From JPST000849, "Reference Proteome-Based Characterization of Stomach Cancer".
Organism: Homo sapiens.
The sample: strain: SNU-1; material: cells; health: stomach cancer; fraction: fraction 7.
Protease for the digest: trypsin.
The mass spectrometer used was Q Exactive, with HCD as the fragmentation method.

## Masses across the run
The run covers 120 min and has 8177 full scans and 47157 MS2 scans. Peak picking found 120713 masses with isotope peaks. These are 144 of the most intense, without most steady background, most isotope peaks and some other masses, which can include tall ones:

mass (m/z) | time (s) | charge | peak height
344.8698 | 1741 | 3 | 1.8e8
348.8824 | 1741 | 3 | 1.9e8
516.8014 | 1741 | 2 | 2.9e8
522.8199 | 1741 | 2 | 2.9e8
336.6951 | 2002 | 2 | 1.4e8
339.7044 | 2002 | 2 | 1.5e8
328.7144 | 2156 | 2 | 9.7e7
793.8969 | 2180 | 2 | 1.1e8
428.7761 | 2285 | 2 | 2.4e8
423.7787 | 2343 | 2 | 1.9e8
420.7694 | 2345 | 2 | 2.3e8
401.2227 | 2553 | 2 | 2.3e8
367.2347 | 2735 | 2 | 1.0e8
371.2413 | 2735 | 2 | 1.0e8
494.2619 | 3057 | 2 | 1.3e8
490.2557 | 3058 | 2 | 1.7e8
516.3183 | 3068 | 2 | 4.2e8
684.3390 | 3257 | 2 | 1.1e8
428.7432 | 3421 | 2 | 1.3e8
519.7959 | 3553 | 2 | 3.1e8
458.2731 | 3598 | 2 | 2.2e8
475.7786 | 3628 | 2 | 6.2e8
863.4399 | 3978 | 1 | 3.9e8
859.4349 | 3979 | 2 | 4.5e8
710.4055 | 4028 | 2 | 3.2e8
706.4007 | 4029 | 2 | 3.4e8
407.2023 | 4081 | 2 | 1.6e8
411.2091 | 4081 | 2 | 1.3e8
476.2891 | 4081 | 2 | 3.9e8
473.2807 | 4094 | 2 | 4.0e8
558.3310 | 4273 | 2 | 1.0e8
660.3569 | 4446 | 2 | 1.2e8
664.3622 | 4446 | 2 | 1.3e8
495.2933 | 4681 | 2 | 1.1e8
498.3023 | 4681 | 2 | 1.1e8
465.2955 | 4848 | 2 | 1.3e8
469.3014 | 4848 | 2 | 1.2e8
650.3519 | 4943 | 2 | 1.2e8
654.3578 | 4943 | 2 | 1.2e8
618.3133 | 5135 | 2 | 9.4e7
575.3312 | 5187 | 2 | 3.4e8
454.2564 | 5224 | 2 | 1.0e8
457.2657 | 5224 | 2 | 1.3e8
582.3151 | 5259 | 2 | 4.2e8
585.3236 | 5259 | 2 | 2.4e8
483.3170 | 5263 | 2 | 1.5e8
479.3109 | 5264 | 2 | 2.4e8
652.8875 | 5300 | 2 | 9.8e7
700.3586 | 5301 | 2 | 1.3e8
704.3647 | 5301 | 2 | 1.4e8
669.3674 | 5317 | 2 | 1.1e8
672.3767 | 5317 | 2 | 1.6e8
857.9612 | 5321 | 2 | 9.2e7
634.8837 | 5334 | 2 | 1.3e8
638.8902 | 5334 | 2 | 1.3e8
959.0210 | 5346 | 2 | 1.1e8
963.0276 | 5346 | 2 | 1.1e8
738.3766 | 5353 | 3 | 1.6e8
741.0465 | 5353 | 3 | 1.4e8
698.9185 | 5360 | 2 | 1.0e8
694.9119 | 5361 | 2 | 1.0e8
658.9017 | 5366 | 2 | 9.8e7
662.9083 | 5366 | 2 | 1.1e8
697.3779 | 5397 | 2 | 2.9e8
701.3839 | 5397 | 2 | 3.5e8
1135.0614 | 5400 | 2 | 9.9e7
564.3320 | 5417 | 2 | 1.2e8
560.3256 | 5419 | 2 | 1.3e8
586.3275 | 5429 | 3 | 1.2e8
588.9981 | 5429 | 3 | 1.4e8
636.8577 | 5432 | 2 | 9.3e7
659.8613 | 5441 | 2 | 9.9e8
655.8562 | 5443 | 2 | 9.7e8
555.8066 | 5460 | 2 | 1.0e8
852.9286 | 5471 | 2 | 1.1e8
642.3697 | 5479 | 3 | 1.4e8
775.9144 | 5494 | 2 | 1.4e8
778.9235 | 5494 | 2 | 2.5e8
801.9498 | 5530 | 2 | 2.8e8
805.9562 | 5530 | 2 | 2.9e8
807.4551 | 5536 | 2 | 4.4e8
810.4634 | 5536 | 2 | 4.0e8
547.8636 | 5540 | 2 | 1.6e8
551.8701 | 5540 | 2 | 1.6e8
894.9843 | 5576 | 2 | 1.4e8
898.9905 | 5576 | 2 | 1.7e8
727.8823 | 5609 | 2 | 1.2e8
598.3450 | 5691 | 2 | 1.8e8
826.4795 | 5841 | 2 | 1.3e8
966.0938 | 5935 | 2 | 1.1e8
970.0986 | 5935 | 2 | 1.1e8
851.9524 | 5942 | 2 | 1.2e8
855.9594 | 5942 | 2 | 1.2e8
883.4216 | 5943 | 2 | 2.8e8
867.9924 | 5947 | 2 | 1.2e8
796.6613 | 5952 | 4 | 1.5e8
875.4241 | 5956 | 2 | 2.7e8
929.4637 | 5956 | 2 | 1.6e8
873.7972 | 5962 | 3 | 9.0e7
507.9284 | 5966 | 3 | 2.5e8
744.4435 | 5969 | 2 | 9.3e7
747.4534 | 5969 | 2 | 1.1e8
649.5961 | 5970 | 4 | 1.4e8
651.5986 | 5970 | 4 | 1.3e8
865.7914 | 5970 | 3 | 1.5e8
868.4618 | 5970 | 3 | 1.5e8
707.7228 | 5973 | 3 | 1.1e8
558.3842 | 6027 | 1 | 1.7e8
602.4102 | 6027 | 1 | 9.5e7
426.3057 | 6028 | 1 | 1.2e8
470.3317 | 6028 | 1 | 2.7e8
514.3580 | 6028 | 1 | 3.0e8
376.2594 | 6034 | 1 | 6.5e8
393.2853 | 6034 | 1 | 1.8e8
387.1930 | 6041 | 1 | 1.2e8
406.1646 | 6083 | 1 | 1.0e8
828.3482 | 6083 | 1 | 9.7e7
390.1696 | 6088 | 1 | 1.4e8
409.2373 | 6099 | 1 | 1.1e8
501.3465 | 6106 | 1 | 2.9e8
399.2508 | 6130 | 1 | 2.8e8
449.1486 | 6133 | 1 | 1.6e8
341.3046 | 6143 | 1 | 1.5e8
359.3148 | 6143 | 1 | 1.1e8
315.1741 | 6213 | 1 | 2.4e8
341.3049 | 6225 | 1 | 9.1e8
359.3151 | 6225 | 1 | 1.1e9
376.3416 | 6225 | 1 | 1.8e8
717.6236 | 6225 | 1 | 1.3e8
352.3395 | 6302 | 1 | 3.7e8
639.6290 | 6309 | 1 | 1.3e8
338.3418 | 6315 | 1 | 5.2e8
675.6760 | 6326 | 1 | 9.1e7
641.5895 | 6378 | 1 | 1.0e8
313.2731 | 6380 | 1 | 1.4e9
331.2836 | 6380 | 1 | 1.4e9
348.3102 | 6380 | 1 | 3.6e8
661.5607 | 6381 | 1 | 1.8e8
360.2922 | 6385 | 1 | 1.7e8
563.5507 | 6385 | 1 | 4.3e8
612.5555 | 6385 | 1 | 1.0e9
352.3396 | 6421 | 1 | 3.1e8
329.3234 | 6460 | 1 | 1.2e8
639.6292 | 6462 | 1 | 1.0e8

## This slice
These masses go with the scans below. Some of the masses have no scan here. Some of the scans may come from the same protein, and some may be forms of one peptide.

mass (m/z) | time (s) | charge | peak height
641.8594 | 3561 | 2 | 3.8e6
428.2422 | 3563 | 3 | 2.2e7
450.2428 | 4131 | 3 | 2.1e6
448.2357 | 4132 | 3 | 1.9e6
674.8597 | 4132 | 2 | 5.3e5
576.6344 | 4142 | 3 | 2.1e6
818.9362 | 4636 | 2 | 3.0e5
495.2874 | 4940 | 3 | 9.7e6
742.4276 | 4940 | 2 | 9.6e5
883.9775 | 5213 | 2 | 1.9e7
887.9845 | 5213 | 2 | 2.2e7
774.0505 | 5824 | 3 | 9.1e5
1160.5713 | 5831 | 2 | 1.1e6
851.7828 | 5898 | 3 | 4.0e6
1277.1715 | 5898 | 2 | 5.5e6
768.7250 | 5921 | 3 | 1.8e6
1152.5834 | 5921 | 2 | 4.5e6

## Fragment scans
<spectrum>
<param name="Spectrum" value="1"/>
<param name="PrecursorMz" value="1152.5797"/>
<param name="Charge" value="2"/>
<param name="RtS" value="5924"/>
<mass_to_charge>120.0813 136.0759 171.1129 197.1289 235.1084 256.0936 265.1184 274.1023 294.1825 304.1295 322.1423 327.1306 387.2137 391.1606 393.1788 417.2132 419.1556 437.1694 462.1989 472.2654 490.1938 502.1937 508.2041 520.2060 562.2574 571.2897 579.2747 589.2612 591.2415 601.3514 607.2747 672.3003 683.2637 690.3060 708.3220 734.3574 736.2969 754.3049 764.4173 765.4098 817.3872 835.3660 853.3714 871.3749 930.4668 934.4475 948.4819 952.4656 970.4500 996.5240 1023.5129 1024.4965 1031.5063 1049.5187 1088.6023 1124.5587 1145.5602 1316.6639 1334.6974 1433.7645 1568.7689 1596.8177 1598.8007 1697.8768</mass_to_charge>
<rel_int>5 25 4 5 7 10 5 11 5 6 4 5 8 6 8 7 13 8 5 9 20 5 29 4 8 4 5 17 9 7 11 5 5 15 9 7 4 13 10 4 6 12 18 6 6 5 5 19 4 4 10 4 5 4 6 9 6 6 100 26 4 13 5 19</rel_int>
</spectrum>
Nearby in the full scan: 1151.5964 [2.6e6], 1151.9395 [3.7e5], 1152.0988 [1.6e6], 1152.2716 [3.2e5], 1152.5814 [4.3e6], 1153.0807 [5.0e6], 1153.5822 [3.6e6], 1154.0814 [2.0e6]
Best hit: DGTYAVTYVPLTAGMYTLTMK(+8.01)
Posterior probability: 99%
From: Filamin-B (FLNB, O75369)
Peak labels: 136.0759 immonium Y, 171.1129 AV internal, 197.1289 VP internal, 235.1084 YA internal, 256.0936 b3-H2O, 265.1184 TY internal, 274.1023 b3, 304.1295 GTY-H2O internal, 322.1423 GTY internal, 387.2137 y3, 393.1788 GTYA internal, 419.1556 b4-H2O, 437.1694 b4, 490.1938 b5-H2O, 508.2041 b5, 571.2897 PLTAGM internal, 579.2747 a6, 589.2612 b6-H2O, 601.3514 y5, 607.2747 b6, 690.3060 b7-H2O, 708.3220 b7, 764.4173 y6, 853.3714 b8-H2O, 871.3749 b8, 934.4475 y8-H2O, 952.4656 y8, 970.4500 b9, 1023.5129 y9, 1124.5587 y10, 1316.6639 y12-H2O, 1334.6974 y12, 1433.7645 y13, 1596.8177 y14, 1697.8768 y15

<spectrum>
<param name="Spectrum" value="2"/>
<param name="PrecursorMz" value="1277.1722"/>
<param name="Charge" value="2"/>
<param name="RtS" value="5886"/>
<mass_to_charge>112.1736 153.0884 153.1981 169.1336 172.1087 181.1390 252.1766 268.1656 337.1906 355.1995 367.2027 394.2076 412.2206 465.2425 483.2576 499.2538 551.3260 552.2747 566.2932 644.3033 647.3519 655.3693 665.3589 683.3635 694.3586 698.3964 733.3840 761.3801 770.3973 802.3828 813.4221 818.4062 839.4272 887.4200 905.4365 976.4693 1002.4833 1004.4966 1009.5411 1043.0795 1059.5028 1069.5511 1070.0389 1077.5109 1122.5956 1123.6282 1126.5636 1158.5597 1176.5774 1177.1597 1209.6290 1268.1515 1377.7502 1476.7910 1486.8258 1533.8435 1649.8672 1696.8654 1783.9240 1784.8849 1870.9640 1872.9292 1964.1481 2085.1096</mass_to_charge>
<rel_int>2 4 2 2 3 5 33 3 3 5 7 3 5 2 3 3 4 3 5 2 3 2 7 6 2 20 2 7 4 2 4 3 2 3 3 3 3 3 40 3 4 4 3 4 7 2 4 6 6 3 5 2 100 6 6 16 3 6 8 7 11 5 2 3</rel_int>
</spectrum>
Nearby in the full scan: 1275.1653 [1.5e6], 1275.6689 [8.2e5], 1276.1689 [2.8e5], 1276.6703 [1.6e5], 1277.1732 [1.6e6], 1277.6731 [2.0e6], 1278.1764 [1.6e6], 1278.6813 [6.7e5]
Best hit: VTASGPGLSSYGVPASLPVDFAIDAR(+6.02)
Posterior probability: 99%
From: Filamin-B (FLNB, O75369)
Peak labels: 181.1390 y1, 252.1766 y2, 268.1656 PGL internal, 355.1995 PGLS internal, 367.2027 y3, 551.3260 y5, 552.2747 b7-H2O, 665.3589 b8-H2O, 683.3635 b8, 698.3964 y6, 770.3973 b9, 813.4221 y7, 839.4272 b10-H2O, 1002.4833 b11-H2O, 1009.5411 y9, 1059.5028 b12-H2O, 1069.5511 y21++, 1077.5109 b12, 1158.5597 b13-H2O, 1176.5774 b13, 1268.1515 p-H2O++, 1377.7502 y13, 1476.7910 y14, 1533.8435 y15, 1783.9240 y17, 1870.9640 y18

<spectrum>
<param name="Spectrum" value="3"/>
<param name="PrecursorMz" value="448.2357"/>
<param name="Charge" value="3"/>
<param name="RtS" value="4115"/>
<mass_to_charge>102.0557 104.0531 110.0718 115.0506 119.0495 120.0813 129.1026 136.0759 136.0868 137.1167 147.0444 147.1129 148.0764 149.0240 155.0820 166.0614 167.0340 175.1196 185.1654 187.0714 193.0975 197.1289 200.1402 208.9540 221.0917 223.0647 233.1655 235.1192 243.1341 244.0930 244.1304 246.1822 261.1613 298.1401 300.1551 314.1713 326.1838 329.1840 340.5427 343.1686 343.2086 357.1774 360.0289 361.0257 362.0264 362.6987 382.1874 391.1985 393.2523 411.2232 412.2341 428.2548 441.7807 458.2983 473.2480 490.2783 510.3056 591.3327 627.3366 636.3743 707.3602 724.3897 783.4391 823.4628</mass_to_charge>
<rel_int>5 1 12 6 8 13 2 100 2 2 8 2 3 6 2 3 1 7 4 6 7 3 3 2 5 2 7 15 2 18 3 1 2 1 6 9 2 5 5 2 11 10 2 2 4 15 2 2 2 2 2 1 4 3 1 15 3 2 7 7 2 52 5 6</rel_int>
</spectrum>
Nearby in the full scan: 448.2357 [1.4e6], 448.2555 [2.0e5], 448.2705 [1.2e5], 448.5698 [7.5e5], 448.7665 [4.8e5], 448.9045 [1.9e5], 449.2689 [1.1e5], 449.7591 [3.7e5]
Best hit: YGGELVPHFPAR
Posterior probability: 99%
From: Filamin-B (FLNB, O75369)
Peak labels: 102.0557 immonium E, 110.0718 immonium H, 115.0506 GG internal, 120.0813 immonium F, 136.0759 immonium Y, 175.1196 y1, 187.0714 GE internal, 193.0975 a2, 197.1289 VP internal, 221.0917 b2, 235.1192 PH internal, 243.1341 EL internal, 244.0930 GGE internal, 300.1551 GEL internal, 314.1713 y5++, 326.1838 y3-NH3, 343.2086 y3, 357.1774 GGEL internal, 362.6987 y6++, 382.1874 PHF internal, 412.2341 y7++, 473.2480 y4-NH3, 490.2783 y4, 627.3366 y5, 707.3602 y6-NH3, 724.3897 y6, 823.4628 y7

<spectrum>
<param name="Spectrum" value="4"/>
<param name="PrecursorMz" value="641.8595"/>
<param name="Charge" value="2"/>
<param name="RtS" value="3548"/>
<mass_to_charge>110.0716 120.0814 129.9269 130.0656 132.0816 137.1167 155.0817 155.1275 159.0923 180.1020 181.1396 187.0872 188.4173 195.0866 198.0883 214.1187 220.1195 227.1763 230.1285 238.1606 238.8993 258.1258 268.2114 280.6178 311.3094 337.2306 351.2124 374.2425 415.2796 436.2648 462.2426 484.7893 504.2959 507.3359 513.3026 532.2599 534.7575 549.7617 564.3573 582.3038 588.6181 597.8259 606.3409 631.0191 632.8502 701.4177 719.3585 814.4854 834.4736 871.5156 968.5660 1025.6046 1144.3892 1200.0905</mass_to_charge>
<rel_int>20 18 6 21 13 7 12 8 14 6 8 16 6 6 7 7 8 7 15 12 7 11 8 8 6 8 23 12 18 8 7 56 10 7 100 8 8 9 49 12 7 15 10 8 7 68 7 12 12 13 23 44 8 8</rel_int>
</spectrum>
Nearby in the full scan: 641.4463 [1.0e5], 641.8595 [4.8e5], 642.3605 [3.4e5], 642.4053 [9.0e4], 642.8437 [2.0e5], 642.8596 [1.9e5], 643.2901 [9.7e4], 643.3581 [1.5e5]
Best hit: AWGPGLHGGIVGR(+6.02)
Posterior probability: 99%
From: Filamin-B (FLNB, O75369)
Peak labels: 110.0716 immonium H, 155.0817 GP internal, 159.0923 immonium W, 181.1396 y1, 195.0866 HG internal, 230.1285 a2, 238.1606 y2, 258.1258 b2, 337.2306 y3, 351.2124 y7++, 436.2648 y9++, 484.7893 y10++, 507.3359 y5, 513.3026 y11++, 564.3573 y6, 582.3038 b6, 597.8259 y12-NH3++, 606.3409 y12++, 632.8502 p-H2O++, 701.4177 y7, 719.3585 b7, 871.5156 y9, 968.5660 y10, 1025.6046 y11

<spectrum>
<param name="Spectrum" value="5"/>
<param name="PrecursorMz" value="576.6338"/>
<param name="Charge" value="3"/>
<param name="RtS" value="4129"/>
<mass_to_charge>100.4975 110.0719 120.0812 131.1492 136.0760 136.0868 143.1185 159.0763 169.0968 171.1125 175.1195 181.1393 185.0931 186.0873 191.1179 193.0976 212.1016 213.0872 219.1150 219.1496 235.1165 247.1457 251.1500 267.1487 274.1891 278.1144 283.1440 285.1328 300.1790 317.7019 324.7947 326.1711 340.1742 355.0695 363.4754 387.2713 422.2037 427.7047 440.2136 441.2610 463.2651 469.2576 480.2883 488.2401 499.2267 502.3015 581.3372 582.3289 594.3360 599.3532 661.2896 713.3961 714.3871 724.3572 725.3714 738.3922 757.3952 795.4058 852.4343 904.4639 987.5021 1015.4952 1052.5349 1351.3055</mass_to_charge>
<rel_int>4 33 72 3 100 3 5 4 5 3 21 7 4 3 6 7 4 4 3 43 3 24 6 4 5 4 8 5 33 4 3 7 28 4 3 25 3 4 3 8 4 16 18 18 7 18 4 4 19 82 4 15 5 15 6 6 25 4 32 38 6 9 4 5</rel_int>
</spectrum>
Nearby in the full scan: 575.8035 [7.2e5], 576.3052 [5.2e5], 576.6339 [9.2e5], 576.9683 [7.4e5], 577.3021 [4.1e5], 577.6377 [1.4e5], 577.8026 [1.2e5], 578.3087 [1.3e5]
Best hit: AFIHPATGGYNPDLVR
Posterior probability: 99%
From: Filamin-B (FLNB, O75369)
Peak labels: 110.0719 immonium H, 120.0812 immonium F, 136.0760 immonium Y, 159.0763 TG internal, 169.0968 PA internal, 175.1195 y1, 185.0931 PD-CO internal, 191.1179 a2, 212.1016 NP internal, 213.0872 PD internal, 219.1150 b2, 251.1500 IH internal, 274.1891 y2, 278.1144 YN internal, 300.1790 y5++, 326.1711 PDL internal, 387.2713 y3, 440.2136 NPDL internal, 441.2610 a4, 469.2576 b4, 502.3015 y4, 581.3372 y5-H2O, 582.3289 y5-NH3, 599.3532 y5, 713.3961 y6, 738.3922 b7, 795.4058 b8, 852.4343 b9, 987.5021 a10, 1015.4952 b10

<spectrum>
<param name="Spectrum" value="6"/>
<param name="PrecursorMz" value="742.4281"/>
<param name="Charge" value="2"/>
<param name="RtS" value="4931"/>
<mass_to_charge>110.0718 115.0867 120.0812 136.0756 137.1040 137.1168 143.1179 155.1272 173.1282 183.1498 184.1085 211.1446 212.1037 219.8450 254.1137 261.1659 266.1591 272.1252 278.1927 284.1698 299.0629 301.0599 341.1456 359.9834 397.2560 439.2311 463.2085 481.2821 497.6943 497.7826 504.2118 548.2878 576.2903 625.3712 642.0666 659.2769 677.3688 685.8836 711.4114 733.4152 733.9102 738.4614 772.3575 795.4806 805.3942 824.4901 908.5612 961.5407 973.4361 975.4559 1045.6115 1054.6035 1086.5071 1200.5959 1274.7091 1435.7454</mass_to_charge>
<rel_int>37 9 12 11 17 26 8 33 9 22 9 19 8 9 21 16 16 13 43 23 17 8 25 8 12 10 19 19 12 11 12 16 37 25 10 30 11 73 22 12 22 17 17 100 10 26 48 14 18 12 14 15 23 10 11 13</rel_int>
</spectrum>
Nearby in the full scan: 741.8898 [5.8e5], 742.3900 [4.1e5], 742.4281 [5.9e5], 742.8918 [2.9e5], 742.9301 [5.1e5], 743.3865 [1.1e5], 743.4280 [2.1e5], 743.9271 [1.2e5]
Best hit: LPNNHIGISFIPR(+6.02)
Posterior probability: 99%
From: Filamin-B (FLNB, O75369)
Peak labels: 110.0718 immonium H, 120.0812 immonium F, 183.1498 a2, 184.1085 PN-CO internal, 211.1446 b2, 212.1037 PN internal, 261.1659 y2-NH3, 278.1927 y2, 439.2311 b4, 576.2903 b5, 625.3712 y5, 677.3688 y12-NH3++, 685.8836 y12++, 733.4152 p-H2O++, 733.9102 p-NH3++, 738.4614 y6, 795.4806 y7, 908.5612 y8, 1045.6115 y9

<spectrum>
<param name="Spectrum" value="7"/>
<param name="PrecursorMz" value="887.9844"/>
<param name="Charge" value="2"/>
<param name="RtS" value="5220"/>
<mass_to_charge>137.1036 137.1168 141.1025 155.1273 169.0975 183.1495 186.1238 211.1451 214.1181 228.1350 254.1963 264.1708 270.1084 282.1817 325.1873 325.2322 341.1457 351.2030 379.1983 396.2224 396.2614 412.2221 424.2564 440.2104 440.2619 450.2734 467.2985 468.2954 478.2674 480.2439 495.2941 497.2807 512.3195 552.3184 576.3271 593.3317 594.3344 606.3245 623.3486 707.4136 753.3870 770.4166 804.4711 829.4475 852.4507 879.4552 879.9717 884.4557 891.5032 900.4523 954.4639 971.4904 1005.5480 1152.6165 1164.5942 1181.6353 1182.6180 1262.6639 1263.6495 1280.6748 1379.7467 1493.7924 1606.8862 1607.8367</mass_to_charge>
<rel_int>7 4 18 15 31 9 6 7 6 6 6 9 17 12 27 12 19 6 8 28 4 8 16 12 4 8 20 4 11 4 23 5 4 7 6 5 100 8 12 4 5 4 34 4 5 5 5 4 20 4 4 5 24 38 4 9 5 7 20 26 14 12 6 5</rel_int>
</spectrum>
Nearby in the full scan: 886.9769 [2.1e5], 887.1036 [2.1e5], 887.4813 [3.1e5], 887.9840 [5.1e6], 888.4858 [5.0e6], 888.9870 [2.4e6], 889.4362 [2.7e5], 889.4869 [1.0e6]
Best hit: APLNVQFNSPLPGDAVK(+8.01)
Posterior probability: 99%
From: Filamin-B (FLNB, O75369)
Peak labels: 137.1168 y1-H2O, 141.1025 a2, 155.1273 y1, 169.0975 b2, 183.1495 PL-CO internal, 186.1238 NV-CO internal, 211.1451 PL internal, 214.1181 NV internal, 228.1350 LN internal, 254.1963 y2, 264.1708 b3-H2O, 270.1084 PGD internal, 282.1817 b3, 325.1873 PLN internal, 325.2322 y3, 341.1457 PGDA internal, 379.1983 b4-NH3, 396.2224 b4, 412.2221 NSPL internal, 424.2564 PLNV internal, 440.2619 y4, 467.2985 a5, 478.2674 b5-NH3, 480.2439 PLPGD internal, 495.2941 b5, 497.2807 y5, 552.3184 PLNVQ internal, 576.3271 y6-H2O, 594.3344 y6, 606.3245 b6-NH3, 623.3486 b6, 707.4136 y7, 753.3870 b7-NH3, 770.4166 b7, 804.4711 y8, 884.4557 b8, 891.5032 y9, 954.4639 b9-NH3, 971.4904 b9, 1005.5480 y10, 1152.6165 y11, 1164.5942 b11-NH3, 1181.6353 b11, 1262.6639 y12-H2O, 1263.6495 y12-NH3, 1280.6748 y12, 1379.7467 y13, 1493.7924 y14, 1606.8862 y15

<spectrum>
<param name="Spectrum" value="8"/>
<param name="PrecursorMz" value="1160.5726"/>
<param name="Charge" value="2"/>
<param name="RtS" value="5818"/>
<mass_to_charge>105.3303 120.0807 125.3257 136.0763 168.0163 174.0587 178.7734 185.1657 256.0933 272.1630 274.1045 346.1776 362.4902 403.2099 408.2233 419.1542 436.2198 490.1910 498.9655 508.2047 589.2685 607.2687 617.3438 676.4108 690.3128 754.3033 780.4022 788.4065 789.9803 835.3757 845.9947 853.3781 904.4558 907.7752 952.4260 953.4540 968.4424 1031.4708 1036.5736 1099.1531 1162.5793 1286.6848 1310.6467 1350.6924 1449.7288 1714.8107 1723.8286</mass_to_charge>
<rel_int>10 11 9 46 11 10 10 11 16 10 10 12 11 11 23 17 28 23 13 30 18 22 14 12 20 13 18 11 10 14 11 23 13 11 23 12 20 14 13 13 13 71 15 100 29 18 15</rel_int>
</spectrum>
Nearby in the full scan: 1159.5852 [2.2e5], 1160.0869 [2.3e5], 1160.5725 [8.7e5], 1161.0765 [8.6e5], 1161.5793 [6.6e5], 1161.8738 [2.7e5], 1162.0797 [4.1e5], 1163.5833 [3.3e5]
Relative to scan 1, this peptide measures about 15.99 Da heavier. The peaks in common include that scan's b3, b5 and b6. Moved by the same mass: scan 1's y3 to 403.2099, y5 to 617.3438, y6 to 780.4022, y12 to 1350.6924.
Best hit: DGTYAVTYVPLTAGMYTLTM(+15.99)K(+8.01)
Posterior probability: 90%
From: Filamin-B (FLNB, O75369)
Peak labels: 136.0763 immonium Y, 256.0933 b3-H2O, 272.1630 AVT internal, 274.1045 b3, 403.2099 y3, 419.1542 b4-H2O, 490.1910 b5-H2O, 508.2047 b5, 589.2685 b6-H2O, 607.2687 b6, 617.3438 y5, 690.3128 b7-H2O, 780.4022 y6, 853.3781 b8-H2O, 952.4260 b9-H2O, 1162.5793 b11-H2O, 1286.6848 y12-CH4SO, 1350.6924 y12

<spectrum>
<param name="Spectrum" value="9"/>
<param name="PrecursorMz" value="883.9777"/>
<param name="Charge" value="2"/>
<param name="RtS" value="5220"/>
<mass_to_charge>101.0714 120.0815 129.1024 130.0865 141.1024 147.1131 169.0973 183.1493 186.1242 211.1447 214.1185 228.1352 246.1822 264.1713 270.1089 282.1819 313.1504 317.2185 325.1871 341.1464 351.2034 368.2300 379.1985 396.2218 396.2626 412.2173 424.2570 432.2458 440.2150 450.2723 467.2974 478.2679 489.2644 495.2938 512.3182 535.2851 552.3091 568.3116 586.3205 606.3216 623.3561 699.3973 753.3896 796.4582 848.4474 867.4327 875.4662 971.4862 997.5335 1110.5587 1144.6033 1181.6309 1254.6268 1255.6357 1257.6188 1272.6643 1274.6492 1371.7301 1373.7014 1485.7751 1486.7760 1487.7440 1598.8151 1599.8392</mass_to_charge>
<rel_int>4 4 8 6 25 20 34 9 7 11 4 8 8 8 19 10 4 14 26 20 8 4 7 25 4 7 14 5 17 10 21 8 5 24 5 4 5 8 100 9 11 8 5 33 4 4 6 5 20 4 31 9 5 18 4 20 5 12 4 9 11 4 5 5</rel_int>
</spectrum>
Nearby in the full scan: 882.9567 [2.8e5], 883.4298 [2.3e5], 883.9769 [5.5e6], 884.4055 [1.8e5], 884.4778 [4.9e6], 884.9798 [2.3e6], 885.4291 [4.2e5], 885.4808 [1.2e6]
Against scan 7, the neutral mass is about 8.01 Da lighter. Recurring here: that scan's b2, b3, b4, b5, b6 and b11. Shifted by that mass: scan 7's y1 to 147.1131, y2 to 246.1822, y3 to 317.2185, y4 to 432.2458, y5 to 489.2644.
Best hit: APLNVQFNSPLPGDAVK
Posterior probability: 99%
From: Filamin-B (FLNB, O75369)
Peak labels: 101.0714 immonium Q, 120.0815 immonium F, 129.1024 y1-H2O, 130.0865 y1-NH3, 141.1024 a2, 147.1131 y1, 169.0973 b2, 183.1493 PL-CO internal, 186.1242 NV-CO internal, 211.1447 PL internal, 214.1185 NV internal, 228.1352 LN internal, 246.1822 y2, 264.1713 b3-H2O, 270.1089 PGD internal, 282.1819 b3, 317.2185 y3, 325.1871 PLN internal, 341.1464 PGDA internal, 368.2300 a4, 379.1985 b4-NH3, 396.2218 b4, 412.2173 NSPL internal, 424.2570 PLNV internal, 432.2458 y4, 440.2150 PGDAV internal, 467.2974 a5, 478.2679 b5-NH3, 489.2644 y5, 495.2938 b5, 568.3116 y6-H2O, 586.3205 y6, 606.3216 b6-NH3, 623.3561 b6, 753.3896 b7-NH3, 796.4582 y8, 867.4327 b8-NH3, 875.4662 p-NH3++, 997.5335 y10, 1144.6033 y11, 1181.6309 b11, 1255.6357 y12-NH3, 1272.6643 y12, 1371.7301 y13, 1485.7751 y14, 1486.7760 y14 isotope

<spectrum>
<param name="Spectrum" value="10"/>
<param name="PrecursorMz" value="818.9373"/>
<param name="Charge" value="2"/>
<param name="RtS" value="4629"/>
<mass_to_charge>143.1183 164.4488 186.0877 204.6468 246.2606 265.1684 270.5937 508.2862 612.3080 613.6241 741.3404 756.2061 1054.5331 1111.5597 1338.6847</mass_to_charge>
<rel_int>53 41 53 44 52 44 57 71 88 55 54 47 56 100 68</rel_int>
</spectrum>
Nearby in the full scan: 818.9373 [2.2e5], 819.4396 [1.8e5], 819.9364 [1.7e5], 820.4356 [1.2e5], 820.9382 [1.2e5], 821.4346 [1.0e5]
Best hit: GAGIGGLGITVEGPSESK(+8.01)
Posterior probability: 90%
From: Filamin-B (FLNB, O75369)
Peak labels: 186.0877 b3, 508.2862 b7-H2O, 612.3080 y6, 741.3404 y7, 1054.5331 y10, 1111.5597 y11, 1338.6847 y14

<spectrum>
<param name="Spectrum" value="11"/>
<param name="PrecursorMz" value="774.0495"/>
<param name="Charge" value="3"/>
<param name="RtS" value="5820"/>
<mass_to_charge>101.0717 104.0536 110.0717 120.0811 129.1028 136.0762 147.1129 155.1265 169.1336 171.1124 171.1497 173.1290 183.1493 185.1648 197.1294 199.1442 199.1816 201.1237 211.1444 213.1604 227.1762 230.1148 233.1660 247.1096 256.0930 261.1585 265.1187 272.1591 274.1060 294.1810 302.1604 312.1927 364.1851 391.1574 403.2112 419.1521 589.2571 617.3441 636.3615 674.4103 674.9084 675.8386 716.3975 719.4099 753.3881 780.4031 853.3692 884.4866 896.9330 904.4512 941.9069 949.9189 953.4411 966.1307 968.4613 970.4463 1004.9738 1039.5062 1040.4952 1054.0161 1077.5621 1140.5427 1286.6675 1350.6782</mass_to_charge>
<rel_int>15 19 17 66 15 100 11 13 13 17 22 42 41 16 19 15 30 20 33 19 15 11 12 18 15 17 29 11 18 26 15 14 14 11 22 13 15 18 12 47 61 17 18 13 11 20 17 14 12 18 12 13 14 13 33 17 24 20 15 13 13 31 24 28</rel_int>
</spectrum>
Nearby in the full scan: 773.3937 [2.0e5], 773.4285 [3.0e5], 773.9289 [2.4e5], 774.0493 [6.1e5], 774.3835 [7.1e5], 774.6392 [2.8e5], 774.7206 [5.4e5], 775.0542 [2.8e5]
Same neutral mass as scan 8, in a different charge state and at about the same time. Recurring here: that scan's b3, y3, y5, y6 and y12.
Best hit: DGTYAVTYVPLTAGMYTLTM(+15.99)K(+8.01)
Posterior probability: 99%
From: Filamin-B (FLNB, O75369)
Peak labels: 104.0536 immonium M, 136.0762 immonium Y, 155.1265 y1, 230.1148 TAG internal, 256.0930 b3-H2O, 272.1591 AVT internal, 274.1060 b3, 294.1810 PLT-H2O internal, 302.1604 y2, 312.1927 PLT internal, 364.1851 VTY internal, 403.2112 y3, 419.1521 b4-H2O, 589.2571 b6-H2O, 617.3441 y5, 675.8386 y12++, 780.4031 y6, 853.3692 b8-H2O, 968.4613 y8, 970.4463 b9, 1039.5062 y9, 1140.5427 y10, 1350.6782 y12

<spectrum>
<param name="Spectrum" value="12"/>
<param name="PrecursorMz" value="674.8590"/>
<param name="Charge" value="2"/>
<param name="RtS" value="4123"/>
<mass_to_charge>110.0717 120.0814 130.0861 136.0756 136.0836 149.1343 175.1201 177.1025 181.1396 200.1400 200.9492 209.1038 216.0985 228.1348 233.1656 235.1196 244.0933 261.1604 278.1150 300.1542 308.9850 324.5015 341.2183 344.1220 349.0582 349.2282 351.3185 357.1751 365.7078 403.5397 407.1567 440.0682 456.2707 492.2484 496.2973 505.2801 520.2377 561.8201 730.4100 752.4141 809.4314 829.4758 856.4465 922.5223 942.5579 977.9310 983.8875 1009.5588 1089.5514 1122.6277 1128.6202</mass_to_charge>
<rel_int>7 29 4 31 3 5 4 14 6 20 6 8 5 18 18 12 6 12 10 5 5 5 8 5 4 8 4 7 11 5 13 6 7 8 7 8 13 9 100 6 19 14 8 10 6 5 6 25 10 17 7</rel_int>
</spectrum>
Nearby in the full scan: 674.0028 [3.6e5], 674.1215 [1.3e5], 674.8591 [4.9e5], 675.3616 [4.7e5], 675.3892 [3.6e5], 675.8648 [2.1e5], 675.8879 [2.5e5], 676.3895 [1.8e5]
Relative to scan 3, the neutral mass is about 6.02 Da heavier. Shifted by that mass, divided by the ion's charge: scan 3's y1 to 181.1396, y3 to 349.2282, y4 to 496.2973, y6 to 730.4100, y6++ to 365.7078.
Best hit: YGGELVPHFPAR(+6.02)
Posterior probability: 99%
From: Filamin-B (FLNB, O75369)
Peak labels: 110.0717 immonium H, 120.0814 immonium F, 136.0756 immonium Y, 181.1396 y1, 235.1196 PH internal, 244.0933 GGE internal, 278.1150 b3, 300.1542 GEL internal, 349.2282 y3, 357.1751 GGEL internal, 365.7078 y6++, 407.1567 b4, 492.2484 a5, 496.2973 y4, 520.2377 b5, 730.4100 y6, 829.4758 y7, 942.5579 y8, 1128.6202 y10

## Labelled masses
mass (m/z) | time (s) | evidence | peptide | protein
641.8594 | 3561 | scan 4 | AWGPGLHGGIVGR(+6.02) | FLNB
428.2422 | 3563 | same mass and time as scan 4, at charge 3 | AWGPGLHGGIVGR(+6.02) | FLNB
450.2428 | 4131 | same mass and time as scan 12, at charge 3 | YGGELVPHFPAR(+6.02) | FLNB
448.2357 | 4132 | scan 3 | YGGELVPHFPAR | FLNB
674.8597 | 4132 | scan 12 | YGGELVPHFPAR(+6.02) | FLNB
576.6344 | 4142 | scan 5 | AFIHPATGGYNPDLVR | FLNB
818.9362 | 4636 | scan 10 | GAGIGGLGITVEGPSESK(+8.01) | FLNB
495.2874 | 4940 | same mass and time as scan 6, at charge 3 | LPNNHIGISFIPR(+6.02) | FLNB
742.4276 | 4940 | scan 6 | LPNNHIGISFIPR(+6.02) | FLNB
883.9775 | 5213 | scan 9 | APLNVQFNSPLPGDAVK | FLNB
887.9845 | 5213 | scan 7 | APLNVQFNSPLPGDAVK(+8.01) | FLNB
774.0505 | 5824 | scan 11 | DGTYAVTYVPLTAGMYTLTM(+15.99)K(+8.01) | FLNB
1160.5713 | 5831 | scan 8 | DGTYAVTYVPLTAGMYTLTM(+15.99)K(+8.01) | FLNB
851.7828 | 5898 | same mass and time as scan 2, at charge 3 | VTASGPGLSSYGVPASLPVDFAIDAR(+6.02) | FLNB
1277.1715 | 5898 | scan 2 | VTASGPGLSSYGVPASLPVDFAIDAR(+6.02) | FLNB
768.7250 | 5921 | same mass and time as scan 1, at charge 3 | DGTYAVTYVPLTAGMYTLTMK(+8.01) | FLNB
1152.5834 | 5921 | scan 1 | DGTYAVTYVPLTAGMYTLTMK(+8.01) | FLNB

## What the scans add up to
- Scans 1, 2, 3, 4, 5, 6, 7, 8, 9, 10, 11 and 12: 8 peptides of Filamin-B (FLNB, O75369). These scans cover residues 554-566, 634-649, 878-894, 1187-1219, 1355-1372, 1520-1545 and 1957-1969 of its 2602 residues.